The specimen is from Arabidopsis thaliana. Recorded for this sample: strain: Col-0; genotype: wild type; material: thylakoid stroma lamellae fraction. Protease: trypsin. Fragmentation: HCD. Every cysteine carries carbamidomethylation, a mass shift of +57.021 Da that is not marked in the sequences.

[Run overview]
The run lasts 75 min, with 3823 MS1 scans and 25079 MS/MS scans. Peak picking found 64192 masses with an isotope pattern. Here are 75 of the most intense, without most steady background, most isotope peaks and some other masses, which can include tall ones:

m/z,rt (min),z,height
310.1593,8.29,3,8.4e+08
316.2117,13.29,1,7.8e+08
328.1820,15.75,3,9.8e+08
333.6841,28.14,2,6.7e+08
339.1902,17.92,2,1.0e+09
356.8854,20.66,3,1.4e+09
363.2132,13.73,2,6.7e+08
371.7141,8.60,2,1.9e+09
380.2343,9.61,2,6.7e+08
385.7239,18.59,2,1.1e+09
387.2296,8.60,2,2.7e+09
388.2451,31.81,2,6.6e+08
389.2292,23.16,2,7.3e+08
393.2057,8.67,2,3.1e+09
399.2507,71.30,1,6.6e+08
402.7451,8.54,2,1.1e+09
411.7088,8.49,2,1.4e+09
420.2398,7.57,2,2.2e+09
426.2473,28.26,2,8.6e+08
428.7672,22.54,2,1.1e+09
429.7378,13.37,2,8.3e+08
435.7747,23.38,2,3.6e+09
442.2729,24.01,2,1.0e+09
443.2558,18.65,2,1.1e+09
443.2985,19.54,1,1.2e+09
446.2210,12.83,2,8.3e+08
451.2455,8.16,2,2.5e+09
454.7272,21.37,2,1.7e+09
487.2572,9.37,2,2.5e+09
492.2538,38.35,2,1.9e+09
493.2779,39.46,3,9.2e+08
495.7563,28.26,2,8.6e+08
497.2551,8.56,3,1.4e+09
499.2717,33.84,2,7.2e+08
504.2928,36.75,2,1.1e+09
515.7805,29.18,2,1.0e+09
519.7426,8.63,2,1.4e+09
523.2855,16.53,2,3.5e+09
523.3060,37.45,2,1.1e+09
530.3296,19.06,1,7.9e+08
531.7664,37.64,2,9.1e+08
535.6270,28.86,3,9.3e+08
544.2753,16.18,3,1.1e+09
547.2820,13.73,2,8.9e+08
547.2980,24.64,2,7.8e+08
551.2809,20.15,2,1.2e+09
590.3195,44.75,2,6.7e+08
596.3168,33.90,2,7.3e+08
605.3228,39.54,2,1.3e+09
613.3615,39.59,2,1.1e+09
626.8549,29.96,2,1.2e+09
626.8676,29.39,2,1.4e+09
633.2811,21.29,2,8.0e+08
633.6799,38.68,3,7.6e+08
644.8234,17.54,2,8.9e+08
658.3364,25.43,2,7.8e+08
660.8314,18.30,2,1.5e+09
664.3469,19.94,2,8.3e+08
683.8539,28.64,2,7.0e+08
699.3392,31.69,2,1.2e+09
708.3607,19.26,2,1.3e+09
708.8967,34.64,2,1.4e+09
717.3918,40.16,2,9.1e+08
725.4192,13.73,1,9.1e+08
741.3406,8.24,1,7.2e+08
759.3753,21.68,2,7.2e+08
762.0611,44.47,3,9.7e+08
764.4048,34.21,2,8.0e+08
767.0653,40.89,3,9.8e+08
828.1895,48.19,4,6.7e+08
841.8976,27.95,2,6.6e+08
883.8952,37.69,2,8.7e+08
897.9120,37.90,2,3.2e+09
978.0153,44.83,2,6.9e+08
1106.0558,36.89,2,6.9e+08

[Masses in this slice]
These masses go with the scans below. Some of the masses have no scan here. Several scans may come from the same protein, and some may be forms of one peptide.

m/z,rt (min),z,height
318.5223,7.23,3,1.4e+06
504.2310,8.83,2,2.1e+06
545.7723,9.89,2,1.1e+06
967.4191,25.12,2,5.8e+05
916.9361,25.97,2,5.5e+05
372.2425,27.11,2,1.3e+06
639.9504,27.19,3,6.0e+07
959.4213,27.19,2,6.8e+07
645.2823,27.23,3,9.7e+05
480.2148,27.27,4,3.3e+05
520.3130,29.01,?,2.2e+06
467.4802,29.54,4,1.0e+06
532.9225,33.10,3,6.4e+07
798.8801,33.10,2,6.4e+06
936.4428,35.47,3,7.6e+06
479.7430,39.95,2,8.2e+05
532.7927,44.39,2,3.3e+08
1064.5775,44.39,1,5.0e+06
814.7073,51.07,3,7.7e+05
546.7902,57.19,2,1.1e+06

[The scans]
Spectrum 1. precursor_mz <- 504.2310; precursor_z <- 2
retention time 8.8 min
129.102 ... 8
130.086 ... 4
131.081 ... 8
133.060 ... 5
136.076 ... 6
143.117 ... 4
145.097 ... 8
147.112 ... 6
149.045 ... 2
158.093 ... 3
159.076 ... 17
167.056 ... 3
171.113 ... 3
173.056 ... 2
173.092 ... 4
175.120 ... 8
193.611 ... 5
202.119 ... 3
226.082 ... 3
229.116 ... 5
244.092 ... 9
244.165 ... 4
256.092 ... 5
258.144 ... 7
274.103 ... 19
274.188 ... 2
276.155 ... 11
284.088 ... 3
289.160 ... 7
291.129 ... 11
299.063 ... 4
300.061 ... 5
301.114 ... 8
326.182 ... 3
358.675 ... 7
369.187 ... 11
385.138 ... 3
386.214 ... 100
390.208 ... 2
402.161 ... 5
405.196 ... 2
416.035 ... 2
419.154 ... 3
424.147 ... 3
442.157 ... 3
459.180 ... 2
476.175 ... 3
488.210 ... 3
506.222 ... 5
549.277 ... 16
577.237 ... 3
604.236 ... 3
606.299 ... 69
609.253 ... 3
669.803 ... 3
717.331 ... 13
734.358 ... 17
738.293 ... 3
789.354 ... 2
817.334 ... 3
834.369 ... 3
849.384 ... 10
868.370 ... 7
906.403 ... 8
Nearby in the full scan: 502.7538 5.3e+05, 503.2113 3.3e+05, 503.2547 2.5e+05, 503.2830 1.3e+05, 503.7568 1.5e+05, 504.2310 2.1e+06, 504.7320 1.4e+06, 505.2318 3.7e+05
Fragment annotation:
175.120  y1
289.160  y3
386.214  y4
549.277  y5
606.299  y6
734.358  y7
849.384  y8
906.403  y9
159.076  b2
274.103  b3
402.161  b4
459.180  b5
158.093  y1-NH3
369.187  y4-NH3
717.331  y7-NH3
256.092  b3-H2O
385.138  b4-NH3
442.157  b5-NH3
604.236  b6-H2O
131.081  a2
173.056  internal-GD
244.092  internal-DQ
301.114  internal-GDQ
136.076  Imm-Y
Match: TGDQGYPGGR
Reliability: 0.99
Other candidates: nothing close

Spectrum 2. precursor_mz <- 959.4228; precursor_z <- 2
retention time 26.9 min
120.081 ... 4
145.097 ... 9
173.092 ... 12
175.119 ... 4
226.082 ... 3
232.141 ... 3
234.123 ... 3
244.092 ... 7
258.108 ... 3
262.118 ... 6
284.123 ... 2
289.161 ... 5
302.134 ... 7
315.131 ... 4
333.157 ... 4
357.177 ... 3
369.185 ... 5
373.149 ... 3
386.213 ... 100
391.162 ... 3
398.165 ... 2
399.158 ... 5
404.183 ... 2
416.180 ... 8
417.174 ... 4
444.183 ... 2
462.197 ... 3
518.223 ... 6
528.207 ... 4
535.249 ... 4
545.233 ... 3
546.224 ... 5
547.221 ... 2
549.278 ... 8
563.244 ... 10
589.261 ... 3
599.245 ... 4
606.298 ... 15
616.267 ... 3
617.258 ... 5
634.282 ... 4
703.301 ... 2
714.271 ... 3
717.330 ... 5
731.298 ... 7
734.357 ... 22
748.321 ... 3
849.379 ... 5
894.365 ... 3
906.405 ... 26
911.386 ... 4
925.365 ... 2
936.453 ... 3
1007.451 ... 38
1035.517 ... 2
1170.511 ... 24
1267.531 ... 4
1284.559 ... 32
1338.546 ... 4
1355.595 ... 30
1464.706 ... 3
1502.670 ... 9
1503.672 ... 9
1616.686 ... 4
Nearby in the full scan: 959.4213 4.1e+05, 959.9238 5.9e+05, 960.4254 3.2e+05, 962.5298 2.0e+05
Compared with scan 1, the neutral mass is about 910.38 Da heavier. Recurring here: that scan's y1, y3, y4, y5, y6, y7, y8 and y9.
Fragment annotation:
175.119  y1
232.141  y2
289.161  y3
386.213  y4
549.278  y5
606.298  y6
734.357  y7
849.379  y8
906.405  y9
1007.451  y10
1170.511  y11
1284.559  y12
1355.595  y13
1502.670  y14
173.092  b2
302.134  b3
416.180  b4
563.244  b5
634.282  b6
748.321  b7
911.386  b8
369.185  y4-NH3
717.330  y7-NH3
1267.531  y12-NH3
284.123  b3-H2O
398.165  b4-H2O
545.233  b5-H2O
546.224  b5-NH3
616.267  b6-H2O
617.258  b6-NH3
731.298  b7-NH3
894.365  b8-NH3
145.097  a2
535.249  a5
226.082  internal-EN-H2O
234.123  internal-NF-CO
244.092  internal-EN
262.118  internal-NF
315.131  internal-AEN
333.157  internal-NFA
373.149  internal-ENF-H2O
391.162  internal-ENF
462.197  internal-AENF
120.081  Imm-F
1503.672  y14 13C
Match: TAENFANYTGDQGYPGGR
Reliability: 0.99
Other candidates: nothing close

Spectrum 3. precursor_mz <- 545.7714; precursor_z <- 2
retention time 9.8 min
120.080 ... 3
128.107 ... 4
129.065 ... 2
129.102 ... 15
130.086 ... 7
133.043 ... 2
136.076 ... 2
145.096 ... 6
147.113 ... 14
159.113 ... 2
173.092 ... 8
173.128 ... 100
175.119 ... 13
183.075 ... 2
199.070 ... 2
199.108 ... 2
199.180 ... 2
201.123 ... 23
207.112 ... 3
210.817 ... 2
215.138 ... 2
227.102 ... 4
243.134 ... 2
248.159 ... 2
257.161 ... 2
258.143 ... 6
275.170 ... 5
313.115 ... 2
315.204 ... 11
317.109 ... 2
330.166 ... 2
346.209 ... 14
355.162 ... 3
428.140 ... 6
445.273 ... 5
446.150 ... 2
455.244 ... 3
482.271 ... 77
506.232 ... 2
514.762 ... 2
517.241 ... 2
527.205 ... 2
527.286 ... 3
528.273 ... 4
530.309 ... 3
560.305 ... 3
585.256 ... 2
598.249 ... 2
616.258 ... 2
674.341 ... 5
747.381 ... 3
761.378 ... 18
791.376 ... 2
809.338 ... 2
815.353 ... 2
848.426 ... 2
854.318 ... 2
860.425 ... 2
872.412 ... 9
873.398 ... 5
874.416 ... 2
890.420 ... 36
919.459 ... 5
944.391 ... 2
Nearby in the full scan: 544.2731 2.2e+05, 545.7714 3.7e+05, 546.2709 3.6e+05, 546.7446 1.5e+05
Fragment annotation:
147.113  y1
275.170  y2
346.209  y3
445.273  y4
560.305  y5
674.341  y6
761.378  y7
890.420  y8
201.123  b2
330.166  b3
129.102  y1-H2O
130.086  y1-NH3
257.161  y2-H2O
258.143  y2-NH3
872.412  y8-H2O
873.398  y8-NH3
173.128  a2
215.138  internal-IE-CO
243.134  internal-IE
317.109  internal-SND
446.150  internal-ESND
Match: SIESNDVAQK
Reliability: 0.99
Other candidates: nothing close

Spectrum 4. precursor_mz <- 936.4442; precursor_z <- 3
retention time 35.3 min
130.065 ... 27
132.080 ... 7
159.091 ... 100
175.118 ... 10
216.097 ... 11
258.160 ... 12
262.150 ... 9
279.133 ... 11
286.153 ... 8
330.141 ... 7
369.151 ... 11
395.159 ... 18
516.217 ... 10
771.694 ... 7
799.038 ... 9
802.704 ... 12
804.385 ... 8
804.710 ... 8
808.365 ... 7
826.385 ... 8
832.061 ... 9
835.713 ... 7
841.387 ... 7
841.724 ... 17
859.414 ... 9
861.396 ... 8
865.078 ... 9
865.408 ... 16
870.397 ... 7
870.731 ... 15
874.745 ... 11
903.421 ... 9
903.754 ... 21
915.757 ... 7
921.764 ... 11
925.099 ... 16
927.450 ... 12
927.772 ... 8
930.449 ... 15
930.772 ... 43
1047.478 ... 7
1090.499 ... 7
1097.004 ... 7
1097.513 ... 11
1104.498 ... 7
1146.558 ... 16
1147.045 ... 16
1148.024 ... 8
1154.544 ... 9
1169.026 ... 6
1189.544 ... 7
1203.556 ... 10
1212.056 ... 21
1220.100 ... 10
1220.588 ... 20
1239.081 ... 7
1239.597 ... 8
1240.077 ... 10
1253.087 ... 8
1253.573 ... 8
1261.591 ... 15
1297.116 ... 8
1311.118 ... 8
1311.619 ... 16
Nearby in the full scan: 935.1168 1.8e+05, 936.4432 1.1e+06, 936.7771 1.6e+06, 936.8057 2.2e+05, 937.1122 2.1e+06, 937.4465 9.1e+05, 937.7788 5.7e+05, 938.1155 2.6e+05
Fragment annotation: nothing assigned
Match: unidentified

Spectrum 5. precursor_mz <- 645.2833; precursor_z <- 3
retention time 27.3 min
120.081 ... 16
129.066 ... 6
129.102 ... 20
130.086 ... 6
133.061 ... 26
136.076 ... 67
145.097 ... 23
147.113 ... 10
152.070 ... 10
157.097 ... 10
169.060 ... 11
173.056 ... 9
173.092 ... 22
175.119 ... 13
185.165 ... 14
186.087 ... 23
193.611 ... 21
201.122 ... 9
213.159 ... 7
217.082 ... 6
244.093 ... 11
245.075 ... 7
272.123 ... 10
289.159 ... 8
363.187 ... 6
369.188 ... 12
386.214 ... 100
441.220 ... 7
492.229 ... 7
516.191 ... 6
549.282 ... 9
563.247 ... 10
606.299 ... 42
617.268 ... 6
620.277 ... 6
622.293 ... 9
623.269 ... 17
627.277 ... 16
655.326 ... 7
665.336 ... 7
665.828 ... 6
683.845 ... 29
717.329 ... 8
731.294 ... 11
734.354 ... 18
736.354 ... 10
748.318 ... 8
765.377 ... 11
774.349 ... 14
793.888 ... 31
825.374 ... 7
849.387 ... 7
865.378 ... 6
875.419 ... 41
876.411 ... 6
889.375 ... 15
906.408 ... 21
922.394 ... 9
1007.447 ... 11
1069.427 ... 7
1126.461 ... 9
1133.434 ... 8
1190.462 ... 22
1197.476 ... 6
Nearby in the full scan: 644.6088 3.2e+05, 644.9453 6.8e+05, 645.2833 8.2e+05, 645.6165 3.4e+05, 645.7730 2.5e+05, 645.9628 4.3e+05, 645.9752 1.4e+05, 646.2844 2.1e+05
Fragment annotation: nothing assigned
Match: unassigned

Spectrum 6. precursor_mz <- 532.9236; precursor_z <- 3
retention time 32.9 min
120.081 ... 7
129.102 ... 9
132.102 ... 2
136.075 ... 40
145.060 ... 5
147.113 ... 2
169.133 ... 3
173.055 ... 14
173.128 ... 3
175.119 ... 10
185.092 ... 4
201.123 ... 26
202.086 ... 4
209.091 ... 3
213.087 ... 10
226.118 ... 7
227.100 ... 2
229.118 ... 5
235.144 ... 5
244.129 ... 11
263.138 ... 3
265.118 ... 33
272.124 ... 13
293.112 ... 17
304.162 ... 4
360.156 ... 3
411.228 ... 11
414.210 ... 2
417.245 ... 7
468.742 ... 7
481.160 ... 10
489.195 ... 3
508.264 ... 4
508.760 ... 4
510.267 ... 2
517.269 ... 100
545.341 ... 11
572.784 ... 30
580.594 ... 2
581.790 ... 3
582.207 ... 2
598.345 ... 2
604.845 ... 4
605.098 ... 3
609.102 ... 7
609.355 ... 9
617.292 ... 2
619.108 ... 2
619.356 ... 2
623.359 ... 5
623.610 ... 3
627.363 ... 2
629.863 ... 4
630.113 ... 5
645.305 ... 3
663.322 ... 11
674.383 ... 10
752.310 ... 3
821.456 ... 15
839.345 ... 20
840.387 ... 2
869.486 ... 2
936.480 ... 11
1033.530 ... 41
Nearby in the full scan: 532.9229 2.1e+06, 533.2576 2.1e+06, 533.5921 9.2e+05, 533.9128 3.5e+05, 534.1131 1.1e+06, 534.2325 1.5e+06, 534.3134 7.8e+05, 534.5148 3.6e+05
Fragment annotation:
175.119  y1
304.162  y2
417.245  y3
545.341  y4
674.383  y5
821.456  y6
411.228  y6++
936.480  y7
468.742  y7++
1033.530  y8
517.269  y8++
581.790  y9++
663.322  y10++
173.055  b2
272.124  b3
508.264  y8-H2O++
508.760  y8-NH3++
572.784  y9-H2O++
145.060  a2
244.129  a3
185.092  internal-PD-CO
209.091  internal-EP-H2O
213.087  internal-PD
227.100  internal-EP
235.144  internal-VY-CO
263.138  internal-VY
265.118  internal-YE-CO
293.112  internal-YE
360.156  internal-PDF
489.195  internal-EPDF
617.292  internal-PDFEK
120.081  Imm-F
136.075  Imm-Y
Match: DGVYEPDFEKLER
Reliability: 0.99
Other candidates: nothing close

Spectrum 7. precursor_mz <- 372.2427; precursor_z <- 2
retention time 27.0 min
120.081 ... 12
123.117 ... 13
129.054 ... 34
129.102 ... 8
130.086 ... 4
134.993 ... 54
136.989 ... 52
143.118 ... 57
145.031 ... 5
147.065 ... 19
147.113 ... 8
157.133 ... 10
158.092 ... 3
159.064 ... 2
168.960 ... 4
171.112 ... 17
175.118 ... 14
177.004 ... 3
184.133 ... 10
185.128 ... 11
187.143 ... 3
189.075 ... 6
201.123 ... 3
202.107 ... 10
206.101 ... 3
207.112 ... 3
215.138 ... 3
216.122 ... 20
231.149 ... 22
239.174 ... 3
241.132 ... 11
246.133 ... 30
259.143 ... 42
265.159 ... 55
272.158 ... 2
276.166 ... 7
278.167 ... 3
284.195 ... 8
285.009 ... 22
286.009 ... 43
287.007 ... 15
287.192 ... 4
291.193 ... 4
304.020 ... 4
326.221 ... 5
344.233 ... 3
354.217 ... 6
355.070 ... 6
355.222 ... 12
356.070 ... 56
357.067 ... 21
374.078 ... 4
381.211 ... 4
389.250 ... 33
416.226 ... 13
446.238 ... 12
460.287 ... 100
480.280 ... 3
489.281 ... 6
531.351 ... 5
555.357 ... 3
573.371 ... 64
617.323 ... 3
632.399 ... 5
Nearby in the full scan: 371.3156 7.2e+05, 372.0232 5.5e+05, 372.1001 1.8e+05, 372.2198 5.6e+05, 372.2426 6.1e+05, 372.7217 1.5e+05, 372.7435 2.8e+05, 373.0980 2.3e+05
Fragment annotation:
175.118  y1
276.166  y2
389.250  y3
460.287  y4
573.371  y5
287.192  y5++
171.112  b2
284.195  b3
158.092  y1-NH3
259.143  y2-NH3
555.357  y5-H2O
143.118  a2
Match: GLIALTR
Reliability: 0.95
Other candidates: nothing close

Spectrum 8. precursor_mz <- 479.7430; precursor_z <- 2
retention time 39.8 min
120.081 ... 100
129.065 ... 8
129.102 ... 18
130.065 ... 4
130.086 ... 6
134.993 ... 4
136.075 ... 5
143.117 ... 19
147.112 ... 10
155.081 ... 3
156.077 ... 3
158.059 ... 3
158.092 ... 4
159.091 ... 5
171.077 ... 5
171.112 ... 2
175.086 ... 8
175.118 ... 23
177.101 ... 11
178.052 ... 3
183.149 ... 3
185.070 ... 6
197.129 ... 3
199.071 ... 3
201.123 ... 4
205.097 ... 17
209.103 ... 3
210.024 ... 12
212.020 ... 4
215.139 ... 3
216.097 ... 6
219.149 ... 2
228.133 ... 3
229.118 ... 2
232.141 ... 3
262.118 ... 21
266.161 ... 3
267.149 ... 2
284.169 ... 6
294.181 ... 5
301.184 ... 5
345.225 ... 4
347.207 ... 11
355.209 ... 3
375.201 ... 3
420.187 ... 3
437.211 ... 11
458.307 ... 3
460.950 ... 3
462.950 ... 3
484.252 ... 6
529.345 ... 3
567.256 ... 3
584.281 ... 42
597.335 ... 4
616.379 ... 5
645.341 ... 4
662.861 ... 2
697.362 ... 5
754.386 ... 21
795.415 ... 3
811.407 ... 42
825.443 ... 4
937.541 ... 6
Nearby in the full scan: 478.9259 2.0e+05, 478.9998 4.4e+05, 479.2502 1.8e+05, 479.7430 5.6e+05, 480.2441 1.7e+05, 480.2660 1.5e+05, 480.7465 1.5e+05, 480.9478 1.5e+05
Fragment annotation:
175.118  y1
437.211  y3
584.281  y4
697.362  y5
754.386  y6
811.407  y7
205.097  b2
262.118  b3
375.201  b4
158.092  y1-NH3
420.187  y3-NH3
567.256  y4-NH3
177.101  a2
347.207  a4
143.117  internal-GI-CO
171.112  internal-GI
228.133  internal-GGI
120.081  Imm-F
Match: FGGIFFDR
Reliability: 0.99
Other candidates: nothing close

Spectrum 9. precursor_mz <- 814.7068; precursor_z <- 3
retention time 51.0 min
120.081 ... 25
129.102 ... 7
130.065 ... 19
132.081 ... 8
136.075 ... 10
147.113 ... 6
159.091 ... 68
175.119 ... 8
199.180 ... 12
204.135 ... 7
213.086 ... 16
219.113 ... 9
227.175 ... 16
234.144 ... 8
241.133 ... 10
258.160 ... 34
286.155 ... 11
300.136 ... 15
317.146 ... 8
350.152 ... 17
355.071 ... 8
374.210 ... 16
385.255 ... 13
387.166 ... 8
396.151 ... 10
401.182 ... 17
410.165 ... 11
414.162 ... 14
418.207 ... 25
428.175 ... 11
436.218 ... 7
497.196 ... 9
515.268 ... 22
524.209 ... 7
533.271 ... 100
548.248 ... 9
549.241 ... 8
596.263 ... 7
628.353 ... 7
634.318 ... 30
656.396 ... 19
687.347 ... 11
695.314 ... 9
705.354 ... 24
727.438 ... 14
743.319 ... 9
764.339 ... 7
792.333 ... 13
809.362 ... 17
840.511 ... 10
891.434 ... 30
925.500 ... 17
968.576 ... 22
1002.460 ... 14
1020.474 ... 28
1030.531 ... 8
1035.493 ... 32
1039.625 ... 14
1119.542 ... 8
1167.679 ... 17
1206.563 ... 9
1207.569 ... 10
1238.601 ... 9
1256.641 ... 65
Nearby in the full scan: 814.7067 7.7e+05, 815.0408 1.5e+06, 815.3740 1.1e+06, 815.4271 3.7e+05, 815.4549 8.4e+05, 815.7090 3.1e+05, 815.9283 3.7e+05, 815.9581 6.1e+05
Fragment annotation:
147.113  y1
234.144  y2
436.218  y3
533.271  y4
634.318  y5
705.354  y6
891.434  y7
1020.474  y8
1119.542  y9
286.155  b2
401.182  b3
548.248  b4
695.314  b5
809.362  b6
129.102  y1-H2O
418.207  y3-H2O
687.347  y6-H2O
1002.460  y8-H2O
792.333  b6-NH3
258.160  a2
213.086  internal-PD
300.136  internal-PW(ox)
387.166  internal-EWA
414.162  internal-NPDS
428.175  internal-PDSQ
120.081  Imm-F
159.091  Imm-W
Match: WVDFFNPDSQSVEWATPW(ox)SK
Reliability: 0.75
Other candidates: nothing close

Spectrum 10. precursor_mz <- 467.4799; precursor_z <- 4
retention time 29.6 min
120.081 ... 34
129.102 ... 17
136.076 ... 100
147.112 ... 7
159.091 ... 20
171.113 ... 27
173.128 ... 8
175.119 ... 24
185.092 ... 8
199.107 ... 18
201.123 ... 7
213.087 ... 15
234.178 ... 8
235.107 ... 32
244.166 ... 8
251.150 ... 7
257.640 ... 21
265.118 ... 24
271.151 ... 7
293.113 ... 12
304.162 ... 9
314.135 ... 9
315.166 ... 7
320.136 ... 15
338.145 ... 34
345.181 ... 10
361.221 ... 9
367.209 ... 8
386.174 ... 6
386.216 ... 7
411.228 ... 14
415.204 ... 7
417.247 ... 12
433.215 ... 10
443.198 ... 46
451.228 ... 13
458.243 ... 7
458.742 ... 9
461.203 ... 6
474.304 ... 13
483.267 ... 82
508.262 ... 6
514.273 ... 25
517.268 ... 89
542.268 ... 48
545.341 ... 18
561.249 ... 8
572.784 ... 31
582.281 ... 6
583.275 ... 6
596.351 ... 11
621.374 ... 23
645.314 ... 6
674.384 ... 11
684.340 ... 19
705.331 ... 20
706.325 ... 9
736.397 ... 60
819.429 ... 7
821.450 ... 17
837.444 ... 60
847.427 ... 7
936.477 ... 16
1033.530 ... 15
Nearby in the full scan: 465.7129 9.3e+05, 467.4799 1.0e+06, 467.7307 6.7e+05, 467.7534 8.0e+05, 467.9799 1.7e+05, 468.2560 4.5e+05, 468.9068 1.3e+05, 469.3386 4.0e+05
Against scan 6, the neutral mass is about 270.14 Da heavier. Shared peaks include scan 6's y3, y4, y5, y6, y6++, y7, y8 and y8++. Moved by the same mass: scan 6's b2 to 443.198 (b4 here), b3 to 542.268 (b5 here).
Fragment annotation:
175.119  y1
304.162  y2
417.247  y3
545.341  y4
674.384  y5
821.450  y6
411.228  y6++
936.477  y7
1033.530  y8
517.268  y8++
345.181  y8+++
271.151  b2
386.174  b3
443.198  b4
542.268  b5
705.331  b6
508.262  y8-H2O++
572.784  y9-H2O++
415.204  a4
514.273  a5
185.092  internal-PD-CO
213.087  internal-PD
265.118  internal-YE-CO
293.113  internal-YE
120.081  Imm-F
136.076  Imm-Y
Match: NRDGVYEPDFEKLER
Reliability: 0.99
Other candidates: nothing close

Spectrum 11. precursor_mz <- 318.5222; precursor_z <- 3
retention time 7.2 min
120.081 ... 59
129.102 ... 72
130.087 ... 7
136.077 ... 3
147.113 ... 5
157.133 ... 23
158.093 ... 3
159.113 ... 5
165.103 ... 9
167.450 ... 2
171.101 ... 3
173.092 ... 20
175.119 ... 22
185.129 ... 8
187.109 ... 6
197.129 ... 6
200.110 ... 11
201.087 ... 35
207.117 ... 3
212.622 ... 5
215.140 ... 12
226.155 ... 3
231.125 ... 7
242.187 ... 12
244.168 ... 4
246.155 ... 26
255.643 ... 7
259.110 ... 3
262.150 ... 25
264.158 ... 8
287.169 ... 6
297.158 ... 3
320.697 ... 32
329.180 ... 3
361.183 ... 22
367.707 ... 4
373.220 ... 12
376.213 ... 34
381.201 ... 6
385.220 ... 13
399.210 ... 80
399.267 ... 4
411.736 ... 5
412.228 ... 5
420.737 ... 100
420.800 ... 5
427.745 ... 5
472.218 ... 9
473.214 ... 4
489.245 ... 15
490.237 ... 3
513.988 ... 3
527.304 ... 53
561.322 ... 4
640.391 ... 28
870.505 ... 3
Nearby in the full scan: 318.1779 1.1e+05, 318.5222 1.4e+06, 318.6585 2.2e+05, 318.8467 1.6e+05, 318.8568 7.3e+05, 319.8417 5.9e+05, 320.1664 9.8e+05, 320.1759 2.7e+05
Fragment annotation:
175.119  y1
262.150  y2
399.210  y3
200.110  y3++
527.304  y4
264.158  y4++
640.391  y5
320.697  y5++
385.220  y6++
420.737  y7++
185.129  b2
158.093  y1-NH3
381.201  y3-H2O
255.643  y4-NH3++
376.213  y6-H2O++
411.736  y7-H2O++
412.228  y7-NH3++
157.133  a2
173.092  internal-AE-CO
201.087  internal-AE
242.187  internal-IK
Match: LAEIKHSR
Reliability: 0.99
Other candidates: nothing close

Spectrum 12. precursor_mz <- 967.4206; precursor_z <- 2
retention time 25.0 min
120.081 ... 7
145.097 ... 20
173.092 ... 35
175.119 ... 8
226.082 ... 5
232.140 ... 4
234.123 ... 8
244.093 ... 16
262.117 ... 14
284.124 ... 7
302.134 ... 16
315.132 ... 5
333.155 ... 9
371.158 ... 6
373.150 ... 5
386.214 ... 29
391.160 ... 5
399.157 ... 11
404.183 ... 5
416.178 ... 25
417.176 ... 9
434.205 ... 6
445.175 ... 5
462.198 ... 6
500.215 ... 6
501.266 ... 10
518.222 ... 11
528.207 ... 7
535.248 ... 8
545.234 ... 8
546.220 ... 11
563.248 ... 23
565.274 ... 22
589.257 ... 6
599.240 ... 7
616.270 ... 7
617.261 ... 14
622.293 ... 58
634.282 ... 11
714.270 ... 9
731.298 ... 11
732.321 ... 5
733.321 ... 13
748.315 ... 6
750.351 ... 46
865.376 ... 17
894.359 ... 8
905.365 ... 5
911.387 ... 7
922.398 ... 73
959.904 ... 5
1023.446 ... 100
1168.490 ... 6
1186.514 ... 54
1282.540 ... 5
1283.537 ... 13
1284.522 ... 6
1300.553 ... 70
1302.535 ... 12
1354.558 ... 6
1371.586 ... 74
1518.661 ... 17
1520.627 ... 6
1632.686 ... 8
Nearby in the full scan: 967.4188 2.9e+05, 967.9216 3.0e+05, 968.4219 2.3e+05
Fragment annotation: nothing assigned
Match: unidentified

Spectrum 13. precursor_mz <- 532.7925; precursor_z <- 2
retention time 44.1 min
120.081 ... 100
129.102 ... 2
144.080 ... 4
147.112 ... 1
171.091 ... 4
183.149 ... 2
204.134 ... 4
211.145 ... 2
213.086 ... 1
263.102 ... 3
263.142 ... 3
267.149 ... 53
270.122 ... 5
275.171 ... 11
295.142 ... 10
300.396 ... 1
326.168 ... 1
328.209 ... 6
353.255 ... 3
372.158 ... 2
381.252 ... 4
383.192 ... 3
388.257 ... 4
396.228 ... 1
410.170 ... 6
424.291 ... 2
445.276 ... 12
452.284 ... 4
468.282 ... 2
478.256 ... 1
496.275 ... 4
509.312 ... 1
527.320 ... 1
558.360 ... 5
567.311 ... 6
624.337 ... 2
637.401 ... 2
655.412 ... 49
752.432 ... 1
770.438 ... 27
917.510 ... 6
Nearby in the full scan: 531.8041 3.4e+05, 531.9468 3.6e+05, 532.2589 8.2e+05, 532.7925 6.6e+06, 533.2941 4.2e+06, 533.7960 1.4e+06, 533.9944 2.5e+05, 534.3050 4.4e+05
Fragment annotation:
147.112  y1
204.134  y2
275.171  y3
388.257  y4
445.276  y5
558.360  y6
655.412  y7
328.209  y7++
770.438  y8
917.510  y9
295.142  b2
410.170  b3
129.102  y1-H2O
752.432  y8-H2O
267.149  a2
183.149  internal-PL-CO
211.145  internal-PL
213.086  internal-DP
263.102  internal-FD
326.168  internal-DPL
383.192  internal-DPLG
452.284  internal-PLGLA
120.081  Imm-F
Match: FFDPLGLAGK
Reliability: 0.99
Other candidates: nothing close

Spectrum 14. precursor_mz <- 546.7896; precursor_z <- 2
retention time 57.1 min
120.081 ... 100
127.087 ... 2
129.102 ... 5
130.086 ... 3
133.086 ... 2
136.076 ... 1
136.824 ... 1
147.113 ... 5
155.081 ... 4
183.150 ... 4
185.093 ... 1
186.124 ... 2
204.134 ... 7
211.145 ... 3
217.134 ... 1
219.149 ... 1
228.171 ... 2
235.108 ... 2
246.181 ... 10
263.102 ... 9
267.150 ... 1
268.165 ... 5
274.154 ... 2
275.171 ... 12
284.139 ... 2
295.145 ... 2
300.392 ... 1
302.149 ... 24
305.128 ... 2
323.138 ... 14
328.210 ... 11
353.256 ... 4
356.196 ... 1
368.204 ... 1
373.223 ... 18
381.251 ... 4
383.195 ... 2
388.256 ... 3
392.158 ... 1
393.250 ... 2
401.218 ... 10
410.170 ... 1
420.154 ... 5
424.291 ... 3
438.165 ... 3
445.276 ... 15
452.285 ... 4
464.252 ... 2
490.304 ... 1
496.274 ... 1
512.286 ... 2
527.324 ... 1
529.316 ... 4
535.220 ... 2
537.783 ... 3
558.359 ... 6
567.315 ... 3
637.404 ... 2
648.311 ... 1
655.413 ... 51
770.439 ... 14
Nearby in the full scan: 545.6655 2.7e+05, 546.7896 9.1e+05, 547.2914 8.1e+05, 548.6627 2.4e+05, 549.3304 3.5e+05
Compared with scan 13, the neutral mass is about 27.99 Da heavier. The peaks in common include scan 13's y2, y3, y4, y5, y6, y7, y7++ and y8. Shifted by that mass: that scan's b2 to 323.138, b3 to 438.165.
Fragment annotation:
147.113  y1
204.134  y2
275.171  y3
388.256  y4
445.276  y5
558.359  y6
655.413  y7
328.210  y7++
770.439  y8
323.138  b2
438.165  b3
535.220  b4
129.102  y1-H2O
130.086  y1-NH3
186.124  y2-H2O
305.128  b2-H2O
420.154  b3-H2O
295.145  a2
410.170  a3
537.783  prec-H2O++
183.150  internal-PL-CO
211.145  internal-PL
235.108  internal-FD-CO
263.102  internal-FD
268.165  internal-PLG
381.251  internal-PLGL
383.195  internal-DPLG
452.285  internal-PLGLA
120.081  Imm-F
Match: (fo)-FFDPLGLAGK
Reliability: 0.80
Other candidates: nothing close

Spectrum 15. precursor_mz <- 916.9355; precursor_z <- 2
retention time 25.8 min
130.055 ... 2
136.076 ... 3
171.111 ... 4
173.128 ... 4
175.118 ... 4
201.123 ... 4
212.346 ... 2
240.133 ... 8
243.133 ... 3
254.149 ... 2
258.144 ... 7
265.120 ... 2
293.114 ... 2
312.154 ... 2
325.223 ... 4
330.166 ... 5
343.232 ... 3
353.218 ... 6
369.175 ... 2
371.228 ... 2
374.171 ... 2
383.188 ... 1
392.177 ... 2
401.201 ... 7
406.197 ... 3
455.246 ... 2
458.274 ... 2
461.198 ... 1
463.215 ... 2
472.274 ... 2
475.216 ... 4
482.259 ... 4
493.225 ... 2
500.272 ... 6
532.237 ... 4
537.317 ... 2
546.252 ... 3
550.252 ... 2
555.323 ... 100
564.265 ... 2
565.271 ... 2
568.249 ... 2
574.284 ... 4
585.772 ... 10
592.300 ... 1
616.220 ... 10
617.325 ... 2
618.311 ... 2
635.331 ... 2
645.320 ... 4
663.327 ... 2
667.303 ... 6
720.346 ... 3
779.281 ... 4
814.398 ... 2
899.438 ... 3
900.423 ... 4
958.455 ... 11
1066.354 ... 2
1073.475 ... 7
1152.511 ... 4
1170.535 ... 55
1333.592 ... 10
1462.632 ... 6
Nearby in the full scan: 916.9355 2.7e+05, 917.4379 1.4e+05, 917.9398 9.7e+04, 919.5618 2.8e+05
Fragment annotation:
175.118  y1
458.274  y4
555.323  y5
814.398  y8
958.455  y10
1073.475  y11
1170.535  y12
585.772  y12++
1333.592  y13
667.303  y13++
1462.632  y14
171.111  b2
258.144  b3
371.228  b4
500.272  b5
663.327  b6
537.317  y5-H2O
1152.511  y12-H2O
240.133  b3-H2O
353.218  b4-H2O
482.259  b5-H2O
645.320  b6-H2O
343.232  a4
472.274  a5
173.128  internal-SI-CO
201.123  internal-SI
243.133  internal-IE
293.114  internal-EY
312.154  internal-SIE-H2O
330.166  internal-SIE
401.201  internal-ASIE
406.197  internal-IEY
493.225  internal-SIEY
136.076  Imm-Y
Match: VASIEYPN(deam)GSGSDPPSVR
Reliability: 0.99
Other candidates: nothing close

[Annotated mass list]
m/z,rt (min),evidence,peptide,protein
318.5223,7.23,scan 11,LAEIKHSR,"Chlorophyll a-b binding protein, chloroplastic (A0A654EA44)"
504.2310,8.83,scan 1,TGDQGYPGGR,"Chlorophyll a-b binding protein, chloroplastic (A0A654EA44)"
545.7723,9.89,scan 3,SIESNDVAQK,MRO11.7
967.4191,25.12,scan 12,no label,-
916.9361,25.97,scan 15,VASIEYPN(deam)GSGSDPPSVR,FAD/NAD(P)-binding oxidoreductase family protein (Q9SF45)
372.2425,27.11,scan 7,GLIALTR,FAD/NAD(P)-binding oxidoreductase family protein (Q9SF45) (or a close relative)
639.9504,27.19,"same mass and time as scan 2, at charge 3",TAENFANYTGDQGYPGGR,"Chlorophyll a-b binding protein, chloroplastic (A0A654EA44)"
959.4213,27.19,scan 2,TAENFANYTGDQGYPGGR,"Chlorophyll a-b binding protein, chloroplastic (A0A654EA44)"
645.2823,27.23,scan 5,no label,-
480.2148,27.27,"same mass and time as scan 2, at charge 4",TAENFANYTGDQGYPGGR,"Chlorophyll a-b binding protein, chloroplastic (A0A654EA44)"
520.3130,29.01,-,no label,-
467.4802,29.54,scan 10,NRDGVYEPDFEKLER,"Chlorophyll a-b binding protein, chloroplastic (A0A654EA44)"
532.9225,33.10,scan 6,DGVYEPDFEKLER,"Chlorophyll a-b binding protein, chloroplastic (A0A654EA44)"
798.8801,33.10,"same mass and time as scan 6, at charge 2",DGVYEPDFEKLER,"Chlorophyll a-b binding protein, chloroplastic (A0A654EA44)"
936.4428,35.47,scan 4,no label,-
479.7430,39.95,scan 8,FGGIFFDR,FAD/NAD(P)-binding oxidoreductase family protein (Q9SF45)
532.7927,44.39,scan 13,FFDPLGLAGK,"Chlorophyll a-b binding protein, chloroplastic (A0A654EA44)"
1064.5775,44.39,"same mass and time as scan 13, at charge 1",FFDPLGLAGK,"Chlorophyll a-b binding protein, chloroplastic (A0A654EA44)"
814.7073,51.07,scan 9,WVDFFNPDSQSVEWATPW(ox)SK (uncertain),"Chlorophyll a-b binding protein, chloroplastic (A0A654EA44), if the peptide is right"
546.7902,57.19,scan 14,(fo)-FFDPLGLAGK (uncertain),"Chlorophyll a-b binding protein, chloroplastic (A0A654EA44), if the peptide is right"

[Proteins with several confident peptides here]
- Scans 1, 2, 6, 10, 11 and 13: 6 peptides of Chlorophyll a-b binding protein, chloroplastic (AN1_LOCUS1714, A0A654EA44). These scans cover residues 181-223 and 226-233 of its 258 residues. Scans 9 and 14 may belong here too.
- Scans 7, 8 and 15: 3 peptides of FAD/NAD(P)-binding oxidoreductase family protein (F11F8_15, Q9SF45). These scans cover residues 163-169, 211-218 and 268-285 of its 477 residues. 1 of the peptides could also come from a close relative.